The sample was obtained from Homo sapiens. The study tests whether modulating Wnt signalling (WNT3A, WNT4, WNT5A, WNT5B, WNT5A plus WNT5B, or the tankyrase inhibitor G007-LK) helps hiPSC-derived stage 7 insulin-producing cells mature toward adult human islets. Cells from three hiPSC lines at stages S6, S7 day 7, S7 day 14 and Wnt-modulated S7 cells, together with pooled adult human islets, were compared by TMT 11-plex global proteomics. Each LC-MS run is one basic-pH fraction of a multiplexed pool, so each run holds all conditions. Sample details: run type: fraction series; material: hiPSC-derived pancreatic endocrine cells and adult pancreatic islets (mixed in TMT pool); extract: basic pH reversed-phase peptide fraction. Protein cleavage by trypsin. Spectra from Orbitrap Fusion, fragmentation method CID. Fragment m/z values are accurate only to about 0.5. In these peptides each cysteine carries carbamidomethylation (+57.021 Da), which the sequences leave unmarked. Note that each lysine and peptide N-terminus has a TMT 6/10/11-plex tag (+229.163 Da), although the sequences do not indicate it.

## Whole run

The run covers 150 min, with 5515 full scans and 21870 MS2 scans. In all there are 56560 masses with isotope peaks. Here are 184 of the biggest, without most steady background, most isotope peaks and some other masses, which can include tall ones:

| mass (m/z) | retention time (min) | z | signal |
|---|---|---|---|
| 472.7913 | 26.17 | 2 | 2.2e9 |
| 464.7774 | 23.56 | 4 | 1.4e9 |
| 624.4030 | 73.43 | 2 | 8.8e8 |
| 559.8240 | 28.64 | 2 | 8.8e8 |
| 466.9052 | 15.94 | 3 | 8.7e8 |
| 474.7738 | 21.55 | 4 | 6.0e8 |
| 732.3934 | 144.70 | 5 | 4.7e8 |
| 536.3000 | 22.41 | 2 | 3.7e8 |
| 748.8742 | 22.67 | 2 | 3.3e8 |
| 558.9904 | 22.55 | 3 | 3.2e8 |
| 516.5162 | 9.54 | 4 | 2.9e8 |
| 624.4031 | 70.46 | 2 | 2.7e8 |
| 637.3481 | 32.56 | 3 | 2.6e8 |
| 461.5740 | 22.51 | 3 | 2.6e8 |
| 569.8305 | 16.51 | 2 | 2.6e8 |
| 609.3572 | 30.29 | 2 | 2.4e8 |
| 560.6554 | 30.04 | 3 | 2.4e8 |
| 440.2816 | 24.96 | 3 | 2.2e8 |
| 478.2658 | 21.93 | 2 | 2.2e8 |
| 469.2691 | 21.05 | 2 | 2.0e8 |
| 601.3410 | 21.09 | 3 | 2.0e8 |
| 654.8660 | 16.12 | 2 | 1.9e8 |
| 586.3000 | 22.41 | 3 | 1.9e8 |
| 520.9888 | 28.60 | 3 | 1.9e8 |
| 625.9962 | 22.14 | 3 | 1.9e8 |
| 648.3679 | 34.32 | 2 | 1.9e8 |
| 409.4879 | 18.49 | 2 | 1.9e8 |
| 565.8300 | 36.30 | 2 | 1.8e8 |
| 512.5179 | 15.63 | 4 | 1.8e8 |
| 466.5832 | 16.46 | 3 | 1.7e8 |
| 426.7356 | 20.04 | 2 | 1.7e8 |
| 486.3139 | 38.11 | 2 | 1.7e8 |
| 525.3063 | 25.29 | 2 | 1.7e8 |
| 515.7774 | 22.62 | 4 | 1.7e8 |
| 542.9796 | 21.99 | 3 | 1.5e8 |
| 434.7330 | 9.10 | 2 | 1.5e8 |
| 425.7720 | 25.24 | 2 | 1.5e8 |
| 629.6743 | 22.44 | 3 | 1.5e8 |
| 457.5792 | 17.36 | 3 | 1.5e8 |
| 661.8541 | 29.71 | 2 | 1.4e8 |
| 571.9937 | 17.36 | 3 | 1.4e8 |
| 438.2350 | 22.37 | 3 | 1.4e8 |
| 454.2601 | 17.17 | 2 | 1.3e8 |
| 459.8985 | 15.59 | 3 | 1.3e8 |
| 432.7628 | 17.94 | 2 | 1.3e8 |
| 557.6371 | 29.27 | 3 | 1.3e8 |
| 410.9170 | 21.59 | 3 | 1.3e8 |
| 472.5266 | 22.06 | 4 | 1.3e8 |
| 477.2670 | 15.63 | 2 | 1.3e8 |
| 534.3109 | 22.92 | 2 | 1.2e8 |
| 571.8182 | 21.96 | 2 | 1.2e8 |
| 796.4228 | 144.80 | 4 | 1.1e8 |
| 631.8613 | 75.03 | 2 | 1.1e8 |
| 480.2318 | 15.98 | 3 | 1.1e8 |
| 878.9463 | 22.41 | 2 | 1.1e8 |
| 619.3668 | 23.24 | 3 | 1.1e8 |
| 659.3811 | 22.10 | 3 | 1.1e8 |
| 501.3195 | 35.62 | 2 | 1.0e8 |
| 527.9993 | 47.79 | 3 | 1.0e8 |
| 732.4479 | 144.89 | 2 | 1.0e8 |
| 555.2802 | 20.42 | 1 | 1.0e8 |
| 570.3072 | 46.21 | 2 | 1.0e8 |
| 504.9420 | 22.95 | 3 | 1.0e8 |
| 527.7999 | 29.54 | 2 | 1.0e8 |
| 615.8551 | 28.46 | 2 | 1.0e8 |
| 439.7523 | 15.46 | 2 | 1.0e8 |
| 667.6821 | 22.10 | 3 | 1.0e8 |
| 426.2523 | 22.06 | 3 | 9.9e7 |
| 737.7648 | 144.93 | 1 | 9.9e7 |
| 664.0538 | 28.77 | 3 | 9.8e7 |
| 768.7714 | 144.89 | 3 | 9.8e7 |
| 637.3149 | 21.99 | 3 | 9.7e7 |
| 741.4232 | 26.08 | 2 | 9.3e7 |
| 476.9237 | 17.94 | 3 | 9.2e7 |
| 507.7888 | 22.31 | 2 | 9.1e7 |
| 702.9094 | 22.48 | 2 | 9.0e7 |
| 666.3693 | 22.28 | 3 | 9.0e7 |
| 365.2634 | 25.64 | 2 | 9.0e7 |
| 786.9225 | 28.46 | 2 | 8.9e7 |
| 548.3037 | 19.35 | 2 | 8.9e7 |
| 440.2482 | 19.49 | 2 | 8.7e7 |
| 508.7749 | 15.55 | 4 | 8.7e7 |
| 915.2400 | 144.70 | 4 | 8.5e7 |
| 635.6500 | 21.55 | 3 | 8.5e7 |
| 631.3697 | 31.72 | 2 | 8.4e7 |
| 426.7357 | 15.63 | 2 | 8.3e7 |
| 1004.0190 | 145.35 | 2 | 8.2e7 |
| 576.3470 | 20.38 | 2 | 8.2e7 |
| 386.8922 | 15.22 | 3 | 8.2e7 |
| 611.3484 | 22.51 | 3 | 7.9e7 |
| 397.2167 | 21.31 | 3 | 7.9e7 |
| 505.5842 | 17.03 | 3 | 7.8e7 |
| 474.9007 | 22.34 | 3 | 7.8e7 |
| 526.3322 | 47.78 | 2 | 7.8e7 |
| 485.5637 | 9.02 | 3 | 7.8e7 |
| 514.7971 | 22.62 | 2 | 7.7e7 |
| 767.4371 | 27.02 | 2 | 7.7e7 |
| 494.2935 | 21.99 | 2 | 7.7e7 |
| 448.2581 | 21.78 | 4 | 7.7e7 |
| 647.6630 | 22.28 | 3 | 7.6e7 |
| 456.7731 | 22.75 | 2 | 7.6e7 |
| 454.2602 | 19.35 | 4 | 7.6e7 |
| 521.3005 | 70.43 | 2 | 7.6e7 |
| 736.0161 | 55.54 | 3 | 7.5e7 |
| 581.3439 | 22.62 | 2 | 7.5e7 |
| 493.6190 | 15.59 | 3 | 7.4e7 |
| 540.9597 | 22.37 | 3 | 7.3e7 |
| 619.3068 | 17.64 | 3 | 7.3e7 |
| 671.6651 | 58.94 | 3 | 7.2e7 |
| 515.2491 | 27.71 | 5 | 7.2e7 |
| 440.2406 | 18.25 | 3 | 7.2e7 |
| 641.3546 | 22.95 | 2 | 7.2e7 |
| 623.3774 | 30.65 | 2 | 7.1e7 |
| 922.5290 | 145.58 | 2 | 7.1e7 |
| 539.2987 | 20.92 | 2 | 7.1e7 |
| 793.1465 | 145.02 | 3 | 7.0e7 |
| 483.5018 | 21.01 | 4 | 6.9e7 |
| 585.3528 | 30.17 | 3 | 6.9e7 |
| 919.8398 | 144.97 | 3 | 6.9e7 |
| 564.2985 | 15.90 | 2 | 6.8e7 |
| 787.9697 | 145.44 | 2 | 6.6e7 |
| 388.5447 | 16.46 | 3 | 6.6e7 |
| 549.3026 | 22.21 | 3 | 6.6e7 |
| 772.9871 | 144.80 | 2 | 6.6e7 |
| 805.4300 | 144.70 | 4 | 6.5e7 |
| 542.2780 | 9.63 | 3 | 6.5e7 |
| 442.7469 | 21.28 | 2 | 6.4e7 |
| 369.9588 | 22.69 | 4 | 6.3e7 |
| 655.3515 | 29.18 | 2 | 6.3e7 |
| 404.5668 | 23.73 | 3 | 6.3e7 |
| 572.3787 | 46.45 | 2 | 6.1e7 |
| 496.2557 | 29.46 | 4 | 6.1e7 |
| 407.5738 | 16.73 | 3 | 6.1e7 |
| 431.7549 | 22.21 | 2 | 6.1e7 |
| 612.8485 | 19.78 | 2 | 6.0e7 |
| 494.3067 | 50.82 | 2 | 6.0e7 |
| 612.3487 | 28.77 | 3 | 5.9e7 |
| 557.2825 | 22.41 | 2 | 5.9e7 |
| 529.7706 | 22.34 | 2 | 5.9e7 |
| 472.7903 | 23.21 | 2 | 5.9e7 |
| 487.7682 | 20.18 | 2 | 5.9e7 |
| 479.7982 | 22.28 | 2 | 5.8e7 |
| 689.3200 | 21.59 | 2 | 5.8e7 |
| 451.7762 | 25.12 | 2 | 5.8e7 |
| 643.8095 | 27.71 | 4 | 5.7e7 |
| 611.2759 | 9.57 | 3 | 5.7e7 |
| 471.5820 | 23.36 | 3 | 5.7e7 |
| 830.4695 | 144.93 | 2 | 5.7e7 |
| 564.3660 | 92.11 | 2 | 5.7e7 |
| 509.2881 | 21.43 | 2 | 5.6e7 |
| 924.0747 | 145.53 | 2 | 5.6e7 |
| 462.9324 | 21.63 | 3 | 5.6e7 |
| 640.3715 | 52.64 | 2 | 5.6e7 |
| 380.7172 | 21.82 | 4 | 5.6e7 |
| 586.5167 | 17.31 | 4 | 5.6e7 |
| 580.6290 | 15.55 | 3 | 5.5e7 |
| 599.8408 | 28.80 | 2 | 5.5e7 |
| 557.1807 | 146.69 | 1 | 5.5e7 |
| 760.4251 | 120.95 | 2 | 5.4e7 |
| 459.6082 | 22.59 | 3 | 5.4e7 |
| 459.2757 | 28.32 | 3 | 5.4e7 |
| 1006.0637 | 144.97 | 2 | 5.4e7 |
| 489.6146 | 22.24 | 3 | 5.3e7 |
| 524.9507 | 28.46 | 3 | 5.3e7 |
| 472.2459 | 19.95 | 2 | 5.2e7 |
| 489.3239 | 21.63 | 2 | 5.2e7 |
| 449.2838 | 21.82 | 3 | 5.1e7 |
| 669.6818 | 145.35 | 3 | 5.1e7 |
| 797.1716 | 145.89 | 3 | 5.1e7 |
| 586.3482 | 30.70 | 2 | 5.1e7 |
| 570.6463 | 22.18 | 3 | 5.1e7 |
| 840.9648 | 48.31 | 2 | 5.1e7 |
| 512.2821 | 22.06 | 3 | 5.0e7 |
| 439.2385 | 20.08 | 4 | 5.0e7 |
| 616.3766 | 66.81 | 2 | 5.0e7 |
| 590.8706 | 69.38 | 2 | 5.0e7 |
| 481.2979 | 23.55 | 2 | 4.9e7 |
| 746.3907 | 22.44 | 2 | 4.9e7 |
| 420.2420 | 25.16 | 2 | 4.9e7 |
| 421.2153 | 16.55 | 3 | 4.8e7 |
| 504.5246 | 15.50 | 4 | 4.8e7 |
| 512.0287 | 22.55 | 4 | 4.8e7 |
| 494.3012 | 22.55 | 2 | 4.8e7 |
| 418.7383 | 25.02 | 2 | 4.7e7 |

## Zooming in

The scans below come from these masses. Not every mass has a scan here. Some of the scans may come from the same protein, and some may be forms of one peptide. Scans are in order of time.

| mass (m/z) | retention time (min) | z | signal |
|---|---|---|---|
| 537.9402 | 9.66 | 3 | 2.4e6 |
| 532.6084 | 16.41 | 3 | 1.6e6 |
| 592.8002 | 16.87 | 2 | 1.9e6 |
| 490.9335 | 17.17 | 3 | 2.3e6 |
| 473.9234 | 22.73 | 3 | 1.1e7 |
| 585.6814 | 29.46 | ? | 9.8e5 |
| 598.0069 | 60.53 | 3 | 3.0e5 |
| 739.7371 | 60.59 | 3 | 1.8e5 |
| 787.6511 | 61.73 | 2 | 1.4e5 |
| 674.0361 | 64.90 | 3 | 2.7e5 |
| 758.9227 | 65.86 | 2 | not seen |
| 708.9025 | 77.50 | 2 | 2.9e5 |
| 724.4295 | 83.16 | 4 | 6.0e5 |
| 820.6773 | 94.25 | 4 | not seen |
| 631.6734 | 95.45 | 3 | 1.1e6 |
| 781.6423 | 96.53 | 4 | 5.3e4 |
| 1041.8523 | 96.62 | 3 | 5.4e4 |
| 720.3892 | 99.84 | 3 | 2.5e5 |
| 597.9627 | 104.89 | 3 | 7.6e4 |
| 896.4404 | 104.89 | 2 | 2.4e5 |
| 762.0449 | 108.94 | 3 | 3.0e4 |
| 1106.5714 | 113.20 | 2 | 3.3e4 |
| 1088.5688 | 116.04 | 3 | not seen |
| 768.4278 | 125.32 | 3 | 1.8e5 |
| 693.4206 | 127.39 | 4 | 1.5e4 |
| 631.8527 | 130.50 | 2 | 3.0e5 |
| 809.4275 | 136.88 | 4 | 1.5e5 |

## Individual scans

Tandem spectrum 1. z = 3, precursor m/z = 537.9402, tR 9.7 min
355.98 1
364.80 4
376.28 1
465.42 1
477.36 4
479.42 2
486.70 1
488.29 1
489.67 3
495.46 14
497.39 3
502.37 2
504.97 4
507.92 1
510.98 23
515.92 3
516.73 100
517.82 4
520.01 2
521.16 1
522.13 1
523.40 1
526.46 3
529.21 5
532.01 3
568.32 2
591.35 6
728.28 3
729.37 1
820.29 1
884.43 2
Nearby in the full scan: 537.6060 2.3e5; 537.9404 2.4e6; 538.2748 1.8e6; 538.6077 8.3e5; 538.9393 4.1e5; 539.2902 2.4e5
Top hit: QM[Oxidation]M[Oxidation]TMHNTK 45%; or QM[Oxidation]MTM[Oxidation]HNTK 25%; or QMM[Oxidation]TM[Oxidation]HNTK 25%
Explained peaks for the leading candidate:
510.98  b6^2
591.35  y3
364.80  y4^2
477.36  y2
532.01  precursor-18^3
728.28  y4
884.43  b5
729.37  y4+i

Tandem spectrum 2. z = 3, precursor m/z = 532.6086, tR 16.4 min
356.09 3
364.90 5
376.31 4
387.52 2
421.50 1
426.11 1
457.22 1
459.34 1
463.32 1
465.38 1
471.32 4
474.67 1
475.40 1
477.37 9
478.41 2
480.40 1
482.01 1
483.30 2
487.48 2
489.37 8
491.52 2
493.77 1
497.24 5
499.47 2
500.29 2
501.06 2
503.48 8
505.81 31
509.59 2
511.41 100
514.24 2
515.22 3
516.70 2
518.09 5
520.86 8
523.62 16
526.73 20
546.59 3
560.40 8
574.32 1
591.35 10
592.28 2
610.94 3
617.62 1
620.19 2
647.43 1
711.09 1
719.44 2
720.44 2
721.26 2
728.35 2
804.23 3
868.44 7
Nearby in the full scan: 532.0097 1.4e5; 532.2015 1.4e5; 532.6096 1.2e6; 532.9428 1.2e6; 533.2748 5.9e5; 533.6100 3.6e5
Top hit: QMMTM[Oxidation]HNTK 45%; or QMM[Oxidation]TMHNTK 45%; or QM[Oxidation]MTMHNTK 10%
Explained peaks for the leading candidate:
526.73  precursor-18^3
591.35  y3
477.37  y2
560.40  b7^2
503.48  b6^2
489.37  b2
868.44  b5
364.90  y4^2
376.31  y1
471.32  b2-18
478.41  y2+i
721.26  b4

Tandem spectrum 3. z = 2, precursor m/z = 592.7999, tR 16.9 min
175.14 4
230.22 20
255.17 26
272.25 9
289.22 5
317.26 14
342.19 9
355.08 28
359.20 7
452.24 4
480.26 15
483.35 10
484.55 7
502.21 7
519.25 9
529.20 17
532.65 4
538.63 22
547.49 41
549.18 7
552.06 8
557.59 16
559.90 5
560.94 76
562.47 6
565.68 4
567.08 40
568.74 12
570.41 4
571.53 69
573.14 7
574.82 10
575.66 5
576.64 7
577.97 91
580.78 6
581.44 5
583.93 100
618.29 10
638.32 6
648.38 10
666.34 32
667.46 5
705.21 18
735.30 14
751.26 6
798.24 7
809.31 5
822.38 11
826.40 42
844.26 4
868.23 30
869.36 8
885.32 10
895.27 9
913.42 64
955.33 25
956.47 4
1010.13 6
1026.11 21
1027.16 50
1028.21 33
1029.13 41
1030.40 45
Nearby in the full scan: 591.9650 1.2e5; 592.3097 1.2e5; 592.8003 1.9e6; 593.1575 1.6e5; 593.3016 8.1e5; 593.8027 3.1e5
Top hit: SYSVCSPR 99%
Explained peaks:
583.93  precursor-18^2
913.42  b6
826.40  b5
666.34  b4
255.17  y2-17
705.21  y6
480.26  b2
317.26  b1
618.29  y5
648.38  b4-18
272.25  y2
342.19  y3-17
519.25  y4
549.18  b3-18
502.21  y4-17
359.20  y3
638.32  a4
809.31  b5-17
667.46  b4+i
289.22  a1
452.24  a2
175.14  y1

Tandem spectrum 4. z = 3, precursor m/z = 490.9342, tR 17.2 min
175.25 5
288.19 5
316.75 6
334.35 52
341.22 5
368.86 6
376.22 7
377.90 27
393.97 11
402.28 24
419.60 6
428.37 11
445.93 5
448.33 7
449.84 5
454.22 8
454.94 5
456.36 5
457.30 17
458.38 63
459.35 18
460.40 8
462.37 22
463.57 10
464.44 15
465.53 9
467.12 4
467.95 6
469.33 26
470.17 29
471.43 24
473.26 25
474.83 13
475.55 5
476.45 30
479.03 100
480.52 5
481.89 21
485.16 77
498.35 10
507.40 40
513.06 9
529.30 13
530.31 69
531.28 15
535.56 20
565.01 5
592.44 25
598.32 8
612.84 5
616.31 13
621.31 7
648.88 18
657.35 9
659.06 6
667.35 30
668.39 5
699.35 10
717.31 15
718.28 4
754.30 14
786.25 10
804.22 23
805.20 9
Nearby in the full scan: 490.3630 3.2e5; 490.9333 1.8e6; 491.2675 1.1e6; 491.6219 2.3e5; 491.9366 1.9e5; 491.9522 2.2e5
Top hit: LDASTSHQNLR 99%
Explained peaks:
485.16  precursor-18^3
530.31  y4
458.38  b2
334.35  y5^2
507.40  y9^2
667.35  y5
377.90  y6^2
592.44  b9^2
471.43  b7^2
402.28  y3
804.22  b6
462.37  b7-18^2
535.56  b8^2
459.35  b2+i
648.88  b10^2
531.28  y4+i
717.31  b5
754.30  y6
529.30  b3
616.31  b4
428.37  y7^2
699.35  b5-18
805.20  b6+i
598.32  b4-18
175.25  y1
668.39  y5+i
565.01  y10^2
288.19  y2
718.28  b5+i

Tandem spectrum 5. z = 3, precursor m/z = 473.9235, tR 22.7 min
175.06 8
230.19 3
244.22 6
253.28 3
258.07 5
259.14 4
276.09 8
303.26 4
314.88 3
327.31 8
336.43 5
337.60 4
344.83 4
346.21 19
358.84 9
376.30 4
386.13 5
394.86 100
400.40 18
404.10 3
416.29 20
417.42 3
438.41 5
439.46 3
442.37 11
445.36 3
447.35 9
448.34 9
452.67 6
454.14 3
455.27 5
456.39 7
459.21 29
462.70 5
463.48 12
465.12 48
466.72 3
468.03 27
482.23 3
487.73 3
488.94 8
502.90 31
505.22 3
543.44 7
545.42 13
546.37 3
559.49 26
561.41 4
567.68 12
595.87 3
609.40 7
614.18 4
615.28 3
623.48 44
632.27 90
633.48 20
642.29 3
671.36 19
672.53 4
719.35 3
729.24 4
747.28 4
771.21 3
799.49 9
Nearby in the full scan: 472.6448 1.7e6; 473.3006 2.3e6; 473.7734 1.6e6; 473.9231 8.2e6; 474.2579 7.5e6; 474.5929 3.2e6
Top hit: TRWDSELQR 99%
Explained peaks:
394.86  b4^2
632.27  y5
623.48  b8^2
502.90  b6^2
468.03  precursor-18^3
559.49  b7^2
416.29  y3
545.42  y8^2 or y4
175.06  y1
747.28  y6
417.42  y3+i

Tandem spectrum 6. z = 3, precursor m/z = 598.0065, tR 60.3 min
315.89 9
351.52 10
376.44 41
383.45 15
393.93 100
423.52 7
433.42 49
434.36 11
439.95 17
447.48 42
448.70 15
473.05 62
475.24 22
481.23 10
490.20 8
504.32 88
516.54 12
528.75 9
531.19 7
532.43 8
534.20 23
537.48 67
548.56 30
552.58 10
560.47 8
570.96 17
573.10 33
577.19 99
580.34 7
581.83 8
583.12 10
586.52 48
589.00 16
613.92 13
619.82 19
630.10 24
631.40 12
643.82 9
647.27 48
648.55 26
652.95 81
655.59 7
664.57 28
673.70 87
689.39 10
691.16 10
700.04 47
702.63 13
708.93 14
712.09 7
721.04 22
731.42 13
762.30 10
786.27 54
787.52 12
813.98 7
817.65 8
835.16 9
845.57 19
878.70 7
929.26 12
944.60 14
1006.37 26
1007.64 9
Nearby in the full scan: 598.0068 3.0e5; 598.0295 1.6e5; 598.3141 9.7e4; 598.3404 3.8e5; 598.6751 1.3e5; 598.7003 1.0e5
Top hit: QM[Oxidation]LLNVEANSAK 90%
Explained peaks:
673.70  b10^2
537.48  b7^2
473.05  b6^2
700.04  b11-18^2
447.48  y2
376.44  y1
573.10  b8^2
664.57  b10-18^2
648.55  y4
630.10  b9^2
845.57  b5
708.93  b11^2 or y11-18^2
944.60  b6
817.65  a5
423.52  b5^2

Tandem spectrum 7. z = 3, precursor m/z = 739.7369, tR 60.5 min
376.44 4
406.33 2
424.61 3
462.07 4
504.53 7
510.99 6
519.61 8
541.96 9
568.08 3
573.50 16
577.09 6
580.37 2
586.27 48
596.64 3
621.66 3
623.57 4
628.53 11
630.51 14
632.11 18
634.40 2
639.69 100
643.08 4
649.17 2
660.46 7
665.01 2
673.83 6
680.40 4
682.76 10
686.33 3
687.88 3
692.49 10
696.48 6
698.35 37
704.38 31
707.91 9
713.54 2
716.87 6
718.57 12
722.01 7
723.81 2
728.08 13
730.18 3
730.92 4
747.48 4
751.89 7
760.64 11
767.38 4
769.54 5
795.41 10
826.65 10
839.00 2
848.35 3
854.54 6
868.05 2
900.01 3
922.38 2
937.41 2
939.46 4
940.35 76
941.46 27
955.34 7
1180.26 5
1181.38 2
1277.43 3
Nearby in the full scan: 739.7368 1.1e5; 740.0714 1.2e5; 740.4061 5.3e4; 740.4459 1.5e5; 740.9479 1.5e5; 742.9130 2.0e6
Top hit: no reliable match

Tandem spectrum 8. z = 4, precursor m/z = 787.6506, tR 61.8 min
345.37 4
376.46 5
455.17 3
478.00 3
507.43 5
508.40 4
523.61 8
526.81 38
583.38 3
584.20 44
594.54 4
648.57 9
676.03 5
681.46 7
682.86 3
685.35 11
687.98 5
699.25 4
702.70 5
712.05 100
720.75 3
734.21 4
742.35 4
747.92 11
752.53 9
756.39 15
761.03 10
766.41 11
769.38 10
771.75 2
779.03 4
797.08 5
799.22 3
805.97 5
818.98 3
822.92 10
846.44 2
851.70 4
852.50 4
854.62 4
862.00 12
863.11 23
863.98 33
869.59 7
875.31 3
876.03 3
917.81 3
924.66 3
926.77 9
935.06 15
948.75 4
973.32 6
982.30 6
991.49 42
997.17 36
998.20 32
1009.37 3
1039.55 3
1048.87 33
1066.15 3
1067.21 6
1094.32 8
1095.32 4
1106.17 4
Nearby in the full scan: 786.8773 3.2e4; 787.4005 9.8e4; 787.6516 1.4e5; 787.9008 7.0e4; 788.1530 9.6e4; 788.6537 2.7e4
Top hit: DKSFDDEESVDGN[Deamidated]RPSSAASAFK 75%; or DKSFDDEESVDGNRPSSAASAFK with an M+1 precursor 15%
Explained peaks for the leading candidate:
712.05  y12^2
584.20  b6^2
991.49  y17^2
1048.87  y18^2
756.39  b9^2
685.35  b2-17 or b14^3
769.38  y13^2
926.77  y16^2
752.53  y5
648.57  b7^2
681.46  y4
376.46  y1
345.37  b1
594.54  y3
818.98  y14^2

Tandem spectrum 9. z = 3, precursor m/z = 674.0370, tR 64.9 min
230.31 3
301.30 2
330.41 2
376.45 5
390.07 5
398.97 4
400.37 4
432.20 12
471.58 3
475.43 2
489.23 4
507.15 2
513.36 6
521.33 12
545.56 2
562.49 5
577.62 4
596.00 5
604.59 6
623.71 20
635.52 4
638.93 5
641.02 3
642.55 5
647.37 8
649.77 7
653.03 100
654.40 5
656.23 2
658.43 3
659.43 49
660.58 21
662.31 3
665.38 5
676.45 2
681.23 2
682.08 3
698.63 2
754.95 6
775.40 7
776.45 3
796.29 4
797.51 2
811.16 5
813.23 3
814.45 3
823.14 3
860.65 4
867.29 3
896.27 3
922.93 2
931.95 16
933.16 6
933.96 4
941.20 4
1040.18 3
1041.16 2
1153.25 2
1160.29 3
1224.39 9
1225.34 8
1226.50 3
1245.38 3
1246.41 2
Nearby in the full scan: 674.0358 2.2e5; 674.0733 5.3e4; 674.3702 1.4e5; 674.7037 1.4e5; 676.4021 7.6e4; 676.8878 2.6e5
Top hit: SM[Oxidation]FSDQVLAHPSVK 99%
Explained peaks:
653.03  y10-18^2
659.43  y4
660.58  y4+i
1224.39  b9
1225.34  b9+i
376.45  y1
562.49  y3
823.14  b13^2
475.43  y2

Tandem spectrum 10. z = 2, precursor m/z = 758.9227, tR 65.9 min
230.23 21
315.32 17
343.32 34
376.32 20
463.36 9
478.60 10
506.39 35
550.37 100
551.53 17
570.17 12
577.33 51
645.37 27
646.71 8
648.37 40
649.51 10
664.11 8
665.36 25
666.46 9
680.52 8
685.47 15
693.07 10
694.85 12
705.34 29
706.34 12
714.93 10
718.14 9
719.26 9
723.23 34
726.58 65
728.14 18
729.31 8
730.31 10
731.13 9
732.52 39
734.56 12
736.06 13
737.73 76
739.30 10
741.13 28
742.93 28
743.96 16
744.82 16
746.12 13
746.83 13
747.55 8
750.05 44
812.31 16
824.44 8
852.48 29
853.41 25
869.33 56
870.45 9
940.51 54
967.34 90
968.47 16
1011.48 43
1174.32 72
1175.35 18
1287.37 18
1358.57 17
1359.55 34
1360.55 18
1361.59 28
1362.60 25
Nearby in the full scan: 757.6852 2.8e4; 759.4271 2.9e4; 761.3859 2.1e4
Top hit: IYAAGFDSSK 99%
Explained peaks:
550.37  y3
869.33  y6
940.51  y7
577.33  b3
750.05  precursor-18^2
1011.48  y8
648.37  b4
506.39  b2 or y8^2
343.32  b1
705.34  b5
852.48  b6
665.36  y4
376.32  y1
551.53  y3+i
315.32  a1
812.31  y5
706.34  b5+i
649.51  b4+i
463.36  y2
666.46  y4+i
870.45  y6+i
824.44  a6

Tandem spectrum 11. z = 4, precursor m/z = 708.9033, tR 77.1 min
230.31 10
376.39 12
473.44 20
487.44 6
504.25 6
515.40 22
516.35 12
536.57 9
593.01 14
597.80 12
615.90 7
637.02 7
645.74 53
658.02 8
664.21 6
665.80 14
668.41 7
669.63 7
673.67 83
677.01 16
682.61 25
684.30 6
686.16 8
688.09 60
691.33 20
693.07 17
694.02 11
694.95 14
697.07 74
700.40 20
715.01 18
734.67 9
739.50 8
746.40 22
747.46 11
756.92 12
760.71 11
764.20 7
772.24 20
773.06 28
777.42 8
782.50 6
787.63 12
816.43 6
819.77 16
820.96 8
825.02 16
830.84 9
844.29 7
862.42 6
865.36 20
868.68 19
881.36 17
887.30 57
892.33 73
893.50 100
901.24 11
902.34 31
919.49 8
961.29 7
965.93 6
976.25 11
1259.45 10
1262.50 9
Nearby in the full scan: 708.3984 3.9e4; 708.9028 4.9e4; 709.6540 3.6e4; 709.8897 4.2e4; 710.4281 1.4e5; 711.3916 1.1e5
Top hit: no reliable match

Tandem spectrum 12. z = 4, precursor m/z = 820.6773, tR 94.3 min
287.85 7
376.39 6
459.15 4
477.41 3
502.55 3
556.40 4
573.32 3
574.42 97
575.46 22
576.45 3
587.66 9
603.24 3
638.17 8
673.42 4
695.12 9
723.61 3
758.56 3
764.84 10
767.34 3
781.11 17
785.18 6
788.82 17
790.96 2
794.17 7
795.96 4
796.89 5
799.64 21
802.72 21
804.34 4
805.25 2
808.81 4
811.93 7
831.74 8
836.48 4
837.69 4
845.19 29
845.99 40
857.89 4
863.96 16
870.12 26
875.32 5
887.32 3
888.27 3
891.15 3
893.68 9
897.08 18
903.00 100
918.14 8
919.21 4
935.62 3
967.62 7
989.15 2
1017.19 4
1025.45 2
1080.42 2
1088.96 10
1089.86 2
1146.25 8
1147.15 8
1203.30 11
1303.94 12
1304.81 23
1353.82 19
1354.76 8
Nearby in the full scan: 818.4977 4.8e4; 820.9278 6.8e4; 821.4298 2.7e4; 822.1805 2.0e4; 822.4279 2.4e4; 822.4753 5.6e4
Top hit: SKLESGLTNGDEPM[Oxidation]DQDLSDVPTK 99%
Explained peaks:
574.42  y3
575.46  y3+i
1353.82  b21^2
781.11  b11^2
1303.94  y22^2 or b20^2
1203.30  b18^2
1088.96  b16^2
587.66  b7^2
695.12  b9^2
638.17  b8^2
918.14  y14^2
967.62  b14^2
287.85  y3^2
376.39  y1
795.96  y12^2
556.40  y3-18
673.42  y4
502.55  b5^2
723.61  b10^2
477.41  y2

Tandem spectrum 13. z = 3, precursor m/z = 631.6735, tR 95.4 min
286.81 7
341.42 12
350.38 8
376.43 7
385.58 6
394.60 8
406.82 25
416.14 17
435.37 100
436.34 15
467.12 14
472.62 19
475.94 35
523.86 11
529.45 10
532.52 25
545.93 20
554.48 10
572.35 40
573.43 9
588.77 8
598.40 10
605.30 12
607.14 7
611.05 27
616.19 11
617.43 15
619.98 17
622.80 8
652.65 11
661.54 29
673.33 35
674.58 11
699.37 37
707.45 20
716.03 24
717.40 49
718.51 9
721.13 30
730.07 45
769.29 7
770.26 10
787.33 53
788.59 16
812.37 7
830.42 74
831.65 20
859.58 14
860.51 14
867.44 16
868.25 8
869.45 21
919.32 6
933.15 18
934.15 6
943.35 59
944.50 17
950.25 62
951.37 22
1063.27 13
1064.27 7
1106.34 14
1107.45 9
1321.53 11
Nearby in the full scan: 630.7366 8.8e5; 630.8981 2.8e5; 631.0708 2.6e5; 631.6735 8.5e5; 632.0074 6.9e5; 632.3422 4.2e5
Top hit: GELSTLLYNTHPYR 99%
Explained peaks:
435.37  y3
830.42  b6
950.25  y7
943.35  b7
787.33  y6
717.40  b5
730.07  b11^2
572.35  y4
699.37  b5-18
673.33  y5
475.94  y7^2
661.54  b10^2
611.05  b9^2
532.52  y8^2
951.37  y7+i
472.62  b7^2
416.14  b2
944.50  b7+i
436.34  y3+i
616.19  b4
1321.53  b10
529.45  b3
598.40  b4-18
573.43  y4+i
718.51  b5+i
588.77  y9^2
812.37  b6-18
286.81  y4^2

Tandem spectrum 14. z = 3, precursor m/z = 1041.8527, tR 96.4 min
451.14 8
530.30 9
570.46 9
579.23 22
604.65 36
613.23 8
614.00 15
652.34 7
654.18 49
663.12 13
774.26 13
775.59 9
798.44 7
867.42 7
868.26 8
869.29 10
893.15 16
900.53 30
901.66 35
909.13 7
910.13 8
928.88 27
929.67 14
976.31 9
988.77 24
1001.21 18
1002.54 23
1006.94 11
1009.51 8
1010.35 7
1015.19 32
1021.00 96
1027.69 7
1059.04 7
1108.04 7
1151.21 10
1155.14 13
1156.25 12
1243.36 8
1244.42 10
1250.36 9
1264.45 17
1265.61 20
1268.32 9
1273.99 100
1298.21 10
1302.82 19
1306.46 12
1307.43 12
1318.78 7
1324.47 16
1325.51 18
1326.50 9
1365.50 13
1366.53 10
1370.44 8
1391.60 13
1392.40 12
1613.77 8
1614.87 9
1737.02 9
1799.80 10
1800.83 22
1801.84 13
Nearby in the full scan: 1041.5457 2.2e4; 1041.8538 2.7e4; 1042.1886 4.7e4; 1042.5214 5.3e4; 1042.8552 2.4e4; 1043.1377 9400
Top hit: GQDEDQVHSVPIAQM[Oxidation]GNYQEYLK 90%
Explained peaks:
900.53  y13^2
1001.21  b7
1324.47  b10
774.26  b5
1365.50  b22-18^2
1307.43  b10-17
1306.46  b10-18
1799.80  y13
530.30  b3
613.23  b9^2
1243.36  y8
652.34  y3
867.42  b14^2
1108.04  b18^2

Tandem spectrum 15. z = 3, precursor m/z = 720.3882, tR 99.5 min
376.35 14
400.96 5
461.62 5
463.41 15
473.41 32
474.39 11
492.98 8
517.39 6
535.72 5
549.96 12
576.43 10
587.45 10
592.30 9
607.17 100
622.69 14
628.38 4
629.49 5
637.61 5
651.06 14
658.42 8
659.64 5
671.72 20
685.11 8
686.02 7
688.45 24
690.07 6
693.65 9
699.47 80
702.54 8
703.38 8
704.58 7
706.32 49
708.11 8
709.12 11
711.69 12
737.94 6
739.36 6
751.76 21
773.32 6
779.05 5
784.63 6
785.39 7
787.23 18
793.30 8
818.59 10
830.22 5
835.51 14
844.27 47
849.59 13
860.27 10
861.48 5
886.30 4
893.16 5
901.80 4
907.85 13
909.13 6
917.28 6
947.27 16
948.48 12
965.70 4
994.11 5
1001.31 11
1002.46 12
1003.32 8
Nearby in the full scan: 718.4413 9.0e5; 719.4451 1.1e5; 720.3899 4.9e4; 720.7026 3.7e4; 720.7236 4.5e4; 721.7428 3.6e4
Top hit: DGRLEALLDECANPK 99%
Explained peaks:
607.17  b9^2
844.27  b13^2
473.41  y2
751.76  b11^2
787.23  b12^2
376.35  y1
474.39  y2+i
587.45  y3
818.59  y5
658.42  y4
492.98  b7^2

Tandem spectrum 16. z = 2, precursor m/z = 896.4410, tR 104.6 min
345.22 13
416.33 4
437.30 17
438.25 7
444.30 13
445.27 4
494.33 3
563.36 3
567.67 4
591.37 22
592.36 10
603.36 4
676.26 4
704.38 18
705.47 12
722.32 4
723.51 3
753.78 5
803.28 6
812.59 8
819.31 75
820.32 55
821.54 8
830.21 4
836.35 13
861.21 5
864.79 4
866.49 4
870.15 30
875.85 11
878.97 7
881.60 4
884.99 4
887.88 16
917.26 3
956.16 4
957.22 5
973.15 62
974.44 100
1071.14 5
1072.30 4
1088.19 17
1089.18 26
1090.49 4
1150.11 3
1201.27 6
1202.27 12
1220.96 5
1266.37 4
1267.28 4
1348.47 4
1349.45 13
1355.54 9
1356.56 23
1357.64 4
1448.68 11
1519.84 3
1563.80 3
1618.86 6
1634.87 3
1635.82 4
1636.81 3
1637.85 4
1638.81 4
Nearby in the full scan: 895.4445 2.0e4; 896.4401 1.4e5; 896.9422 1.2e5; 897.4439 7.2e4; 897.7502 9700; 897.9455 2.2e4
Top hit: DVMEDAVEDRLDR 90%
Explained peaks:
819.31  b5
973.15  y8
704.38  b4
345.22  b1
444.30  b2
803.28  y6
416.33  a2
1090.49  a8
445.27  b2+i
1348.47  y11
676.26  a4

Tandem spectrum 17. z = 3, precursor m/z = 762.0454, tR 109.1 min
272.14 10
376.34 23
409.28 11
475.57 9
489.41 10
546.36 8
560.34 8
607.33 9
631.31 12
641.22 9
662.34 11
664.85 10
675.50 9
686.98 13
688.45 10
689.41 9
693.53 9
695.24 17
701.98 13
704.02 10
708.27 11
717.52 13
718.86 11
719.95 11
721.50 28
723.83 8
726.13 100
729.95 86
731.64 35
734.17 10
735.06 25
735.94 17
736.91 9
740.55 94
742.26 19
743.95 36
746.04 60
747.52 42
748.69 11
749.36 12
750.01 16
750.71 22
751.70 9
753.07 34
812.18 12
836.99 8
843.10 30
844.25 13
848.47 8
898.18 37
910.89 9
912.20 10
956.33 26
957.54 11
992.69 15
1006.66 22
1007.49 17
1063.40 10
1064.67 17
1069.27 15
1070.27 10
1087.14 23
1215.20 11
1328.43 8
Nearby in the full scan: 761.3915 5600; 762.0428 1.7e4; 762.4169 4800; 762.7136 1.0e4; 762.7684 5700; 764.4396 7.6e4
Top hit: CLQVLLLQCDCQDHPR 99%
Explained peaks:
729.95  b4
843.10  b5
721.50  y11^2
956.33  b6
1087.14  y8
1006.66  b14^2
1069.27  b7
844.25  b5+i
812.18  y6
1215.20  y9
664.85  y10^2
1070.27  b7+i

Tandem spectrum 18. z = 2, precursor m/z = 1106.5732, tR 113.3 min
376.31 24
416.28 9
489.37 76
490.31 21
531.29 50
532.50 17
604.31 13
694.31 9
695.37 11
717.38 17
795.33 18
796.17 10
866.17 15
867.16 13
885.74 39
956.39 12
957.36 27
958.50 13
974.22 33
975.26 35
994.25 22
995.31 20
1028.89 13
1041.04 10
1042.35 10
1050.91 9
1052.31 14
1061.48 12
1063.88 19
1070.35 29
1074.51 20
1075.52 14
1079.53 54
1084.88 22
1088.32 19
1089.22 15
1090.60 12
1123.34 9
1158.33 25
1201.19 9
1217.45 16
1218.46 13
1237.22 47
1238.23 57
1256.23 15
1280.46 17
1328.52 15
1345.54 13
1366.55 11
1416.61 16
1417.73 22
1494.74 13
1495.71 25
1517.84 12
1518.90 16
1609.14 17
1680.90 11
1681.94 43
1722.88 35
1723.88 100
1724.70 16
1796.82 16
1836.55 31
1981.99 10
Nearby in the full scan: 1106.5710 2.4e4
Top hit: WDYTAQQDQELDIK with an M+1 precursor 55%; or WDYTAQQDQ[Deamidated]ELDIK 15%; or WDYTAQQ[Deamidated]DQELDIK 15%; or WDYTAQ[Deamidated]QDQELDIK 10%
Explained peaks for the leading candidate:
489.37  y2
531.29  b2
1722.88  b12
376.31  y1
994.25  b6
490.31  y2+i
795.33  b4
717.38  y4
1416.61  y10
1217.45  y8
1218.46  y8+i
604.31  y3
1494.74  b10
1345.54  y9
1517.84  y11
1680.90  y12
796.17  b4+i
694.31  b3
416.28  b1

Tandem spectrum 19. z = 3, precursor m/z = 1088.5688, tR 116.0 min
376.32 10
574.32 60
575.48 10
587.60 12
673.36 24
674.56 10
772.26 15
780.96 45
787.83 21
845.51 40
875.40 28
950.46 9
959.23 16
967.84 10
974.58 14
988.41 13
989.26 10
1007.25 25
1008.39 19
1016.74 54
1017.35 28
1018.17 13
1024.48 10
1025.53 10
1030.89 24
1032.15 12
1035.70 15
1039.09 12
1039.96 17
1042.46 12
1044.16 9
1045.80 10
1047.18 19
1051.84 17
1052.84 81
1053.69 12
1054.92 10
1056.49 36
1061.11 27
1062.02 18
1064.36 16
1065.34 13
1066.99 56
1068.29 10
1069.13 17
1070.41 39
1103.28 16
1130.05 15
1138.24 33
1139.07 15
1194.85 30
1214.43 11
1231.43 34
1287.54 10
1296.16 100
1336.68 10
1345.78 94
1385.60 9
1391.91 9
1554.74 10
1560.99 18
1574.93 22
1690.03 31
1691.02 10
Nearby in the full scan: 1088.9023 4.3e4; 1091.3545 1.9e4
Against scan 12, the neutral mass is about 16.00 Da lighter. Shared peaks include scan 12's b7^2, b11^2, y1, y3 and y4. Moved by the same mass, divided by the ion's charge: scan 12's b18^2 to 1194.85, b21^2 to 1345.78.
Top hit: SKLESGLTNGDEPMDQDLSDVPTK 99%
Explained peaks:
1345.78  b21^2
574.32  y3
1016.74  b15^2
780.96  b11^2
845.51  b12^2
1231.43  y9
1690.03  b12
1194.85  b18^2
875.40  y6
673.36  y4
1574.93  y12
787.83  y12^2 or b3
1560.99  b11
988.41  y7
587.60  b7^2
989.26  y7+i
1691.02  b12+i
575.48  y3+i
1336.68  b21-18^2
376.32  y1

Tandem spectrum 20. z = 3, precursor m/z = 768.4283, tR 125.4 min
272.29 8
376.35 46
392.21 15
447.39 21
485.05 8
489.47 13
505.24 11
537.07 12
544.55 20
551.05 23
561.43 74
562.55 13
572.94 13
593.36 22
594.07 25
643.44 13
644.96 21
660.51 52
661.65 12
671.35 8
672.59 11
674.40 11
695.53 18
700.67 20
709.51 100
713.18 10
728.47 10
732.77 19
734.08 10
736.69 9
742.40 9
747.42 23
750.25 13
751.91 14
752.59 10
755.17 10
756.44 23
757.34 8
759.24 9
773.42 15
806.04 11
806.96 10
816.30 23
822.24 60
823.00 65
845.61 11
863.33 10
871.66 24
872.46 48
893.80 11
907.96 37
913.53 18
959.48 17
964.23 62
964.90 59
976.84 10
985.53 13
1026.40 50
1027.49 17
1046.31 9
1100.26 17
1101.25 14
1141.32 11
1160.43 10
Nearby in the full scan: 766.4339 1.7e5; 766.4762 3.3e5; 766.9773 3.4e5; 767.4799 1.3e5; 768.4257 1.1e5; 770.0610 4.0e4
Top hit: LQEQNAIDM[Oxidation]EIIVNAK 99%
Explained peaks:
709.51  b10^2
561.43  y3
822.24  b12^2
964.90  b15^2
660.51  y4
872.46  b13^2
376.35  y1
447.39  y2
644.96  b9^2
913.53  b6
562.55  y3+i
643.44  y4-17
661.65  y4+i
728.47  b4

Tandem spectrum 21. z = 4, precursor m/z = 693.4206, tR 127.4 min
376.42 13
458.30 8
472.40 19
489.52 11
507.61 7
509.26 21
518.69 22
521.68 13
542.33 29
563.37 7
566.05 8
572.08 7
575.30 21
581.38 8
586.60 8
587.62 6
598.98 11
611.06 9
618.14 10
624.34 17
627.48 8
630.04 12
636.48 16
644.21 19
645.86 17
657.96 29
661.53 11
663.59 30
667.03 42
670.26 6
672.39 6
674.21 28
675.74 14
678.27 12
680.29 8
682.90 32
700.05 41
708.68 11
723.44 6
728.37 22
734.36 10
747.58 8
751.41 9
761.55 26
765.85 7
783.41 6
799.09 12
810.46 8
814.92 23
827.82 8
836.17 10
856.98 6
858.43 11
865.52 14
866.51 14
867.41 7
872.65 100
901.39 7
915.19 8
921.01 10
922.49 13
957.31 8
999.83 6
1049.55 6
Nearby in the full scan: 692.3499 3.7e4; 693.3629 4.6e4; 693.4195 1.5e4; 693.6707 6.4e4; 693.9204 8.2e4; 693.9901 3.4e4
Top hit: LKNQVTQLKEQVPGFTPR 90%
Explained peaks:
667.03  b11^3
700.05  b12^3
674.21  y6
814.92  y12^2
865.52  y13^2
751.41  y11^2 or b14^3
915.19  y14^2
901.39  y8
672.39  a2
999.83  b11^2

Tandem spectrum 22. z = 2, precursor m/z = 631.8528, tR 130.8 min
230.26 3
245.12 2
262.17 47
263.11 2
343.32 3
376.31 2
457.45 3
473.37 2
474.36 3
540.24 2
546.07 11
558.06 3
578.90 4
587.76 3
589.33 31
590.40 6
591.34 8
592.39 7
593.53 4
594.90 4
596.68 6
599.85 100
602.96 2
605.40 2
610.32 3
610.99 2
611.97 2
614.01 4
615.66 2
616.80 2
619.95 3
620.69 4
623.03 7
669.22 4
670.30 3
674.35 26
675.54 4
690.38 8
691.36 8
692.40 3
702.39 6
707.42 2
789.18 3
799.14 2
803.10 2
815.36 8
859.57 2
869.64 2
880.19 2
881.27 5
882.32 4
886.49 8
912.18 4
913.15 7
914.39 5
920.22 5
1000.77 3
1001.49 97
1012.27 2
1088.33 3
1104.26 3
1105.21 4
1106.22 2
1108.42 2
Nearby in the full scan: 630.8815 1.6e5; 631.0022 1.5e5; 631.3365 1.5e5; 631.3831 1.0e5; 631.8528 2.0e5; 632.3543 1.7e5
Top hit: LMDLLADSR 99%
Explained peaks:
1001.49  b7
262.17  y2
589.33  b3
674.35  y6
886.49  b6
815.36  b5
702.39  b4
590.40  b3+i
675.54  y6+i
343.32  b1
474.36  b2
245.12  y2-17

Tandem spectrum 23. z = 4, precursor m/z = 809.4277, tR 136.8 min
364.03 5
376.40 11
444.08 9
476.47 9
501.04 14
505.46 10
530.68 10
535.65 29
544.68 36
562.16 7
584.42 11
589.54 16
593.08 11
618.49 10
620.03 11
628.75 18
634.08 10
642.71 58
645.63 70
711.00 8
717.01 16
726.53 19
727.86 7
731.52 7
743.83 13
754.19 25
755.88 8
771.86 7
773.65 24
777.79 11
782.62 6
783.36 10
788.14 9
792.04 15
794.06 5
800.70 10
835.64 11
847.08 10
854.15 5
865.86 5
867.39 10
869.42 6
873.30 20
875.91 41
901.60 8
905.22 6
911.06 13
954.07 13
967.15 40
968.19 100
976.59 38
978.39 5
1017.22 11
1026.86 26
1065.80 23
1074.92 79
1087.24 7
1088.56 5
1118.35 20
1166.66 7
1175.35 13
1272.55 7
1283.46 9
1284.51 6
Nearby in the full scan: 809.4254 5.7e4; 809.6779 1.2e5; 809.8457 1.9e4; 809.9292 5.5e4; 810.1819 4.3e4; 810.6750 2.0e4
Top hit: FVIHCNSPVW[Oxidation]GADKCEELLEK 90%
Explained peaks:
1074.92  y14^2
642.71  b9^2
875.91  y11^2
976.59  y12^2
544.68  b7^2
754.19  y8^2
1065.80  y14-18^2
1118.35  y15^2
873.30  b18^3
726.53  b4
589.54  b3
717.01  y14^3
501.04  b6^2
1175.35  y16^2
911.06  b19^3
835.64  b17^3
1017.22  y13-18^2
593.08  b8^2
376.40  y1
505.46  y2
847.08  y10^2
618.49  y3
444.08  b5^2
476.47  b2
771.86  b11^2
731.52  y4
364.03  b4^2

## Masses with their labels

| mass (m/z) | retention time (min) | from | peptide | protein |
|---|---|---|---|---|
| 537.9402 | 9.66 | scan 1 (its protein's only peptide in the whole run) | QM[Oxidation]M[Oxidation]TMHNTK (site uncertain) | MT-ATP6 (rests on one peptide) |
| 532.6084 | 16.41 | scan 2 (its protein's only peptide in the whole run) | QMMTM[Oxidation]HNTK (site uncertain) | MT-ATP6 (rests on one peptide) |
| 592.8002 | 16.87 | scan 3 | SYSVCSPR | INTS6 |
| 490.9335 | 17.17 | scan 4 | LDASTSHQNLR | FSD1 |
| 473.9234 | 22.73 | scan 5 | TRWDSELQR | PIGT |
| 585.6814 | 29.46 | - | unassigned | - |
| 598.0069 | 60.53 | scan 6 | QM[Oxidation]LLNVEANSAK | FSD1 |
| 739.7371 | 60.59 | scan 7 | unassigned | - |
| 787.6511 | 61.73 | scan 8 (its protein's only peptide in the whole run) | DKSFDDEESVDGN[Deamidated]RPSSAASAFK (uncertain) | CLASP2 (rests on one peptide) |
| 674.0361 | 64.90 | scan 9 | SM[Oxidation]FSDQVLAHPSVK | TFIP11 |
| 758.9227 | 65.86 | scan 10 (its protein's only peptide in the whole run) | IYAAGFDSSK | PELI1 (rests on one peptide) |
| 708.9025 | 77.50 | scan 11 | unassigned | - |
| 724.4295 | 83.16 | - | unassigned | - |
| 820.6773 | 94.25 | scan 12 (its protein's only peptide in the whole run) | SKLESGLTNGDEPM[Oxidation]DQDLSDVPTK | CPSF2 (rests on one peptide) |
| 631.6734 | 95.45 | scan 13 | GELSTLLYNTHPYR | PIGT |
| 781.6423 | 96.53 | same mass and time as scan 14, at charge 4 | GQDEDQVHSVPIAQM[Oxidation]GNYQEYLK | INTS6 |
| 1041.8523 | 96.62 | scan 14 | GQDEDQVHSVPIAQM[Oxidation]GNYQEYLK | INTS6 |
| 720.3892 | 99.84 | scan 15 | DGRLEALLDECANPK | DIPK2A |
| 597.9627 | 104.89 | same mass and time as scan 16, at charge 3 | DVMEDAVEDRLDR | STXBP2 |
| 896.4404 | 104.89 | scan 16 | DVMEDAVEDRLDR | STXBP2 |
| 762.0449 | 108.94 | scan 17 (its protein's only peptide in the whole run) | CLQVLLLQCDCQDHPR | TTI1 (rests on one peptide) |
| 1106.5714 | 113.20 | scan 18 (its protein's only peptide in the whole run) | WDYTAQQDQELDIK with an M+1 precursor (uncertain) | NCK2 (rests on one peptide) |
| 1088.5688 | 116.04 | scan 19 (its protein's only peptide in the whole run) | SKLESGLTNGDEPMDQDLSDVPTK | CPSF2 (rests on one peptide) |
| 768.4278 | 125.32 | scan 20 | LQEQNAIDM[Oxidation]EIIVNAK | UGP2 |
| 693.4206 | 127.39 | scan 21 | LKNQVTQLKEQVPGFTPR | MTHFD1 |
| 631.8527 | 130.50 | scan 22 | LMDLLADSR | USO1 |
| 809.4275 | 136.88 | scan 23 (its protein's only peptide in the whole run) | FVIHCNSPVW[Oxidation]GADKCEELLEK | MACROH2A1 (rests on one peptide) |

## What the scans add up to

- Scans 3 and 14: 2 peptides of Integrator complex subunit 6 (INTS6, Q9UL03). These scans cover residues 207-214 and 573-595 of its 887 residues.
- Scans 4 and 6: 2 peptides of Fibronectin type III and SPRY domain-containing protein 1 (FSD1, Q9BTV5). These scans cover residues 31-42 and 272-282 of its 496 residues.
- Scans 5 and 13: 2 peptides of GPI-anchor transamidase component PIGT (PIGT, Q969N2). These scans cover residues 52-60 and 366-379 of its 578 residues.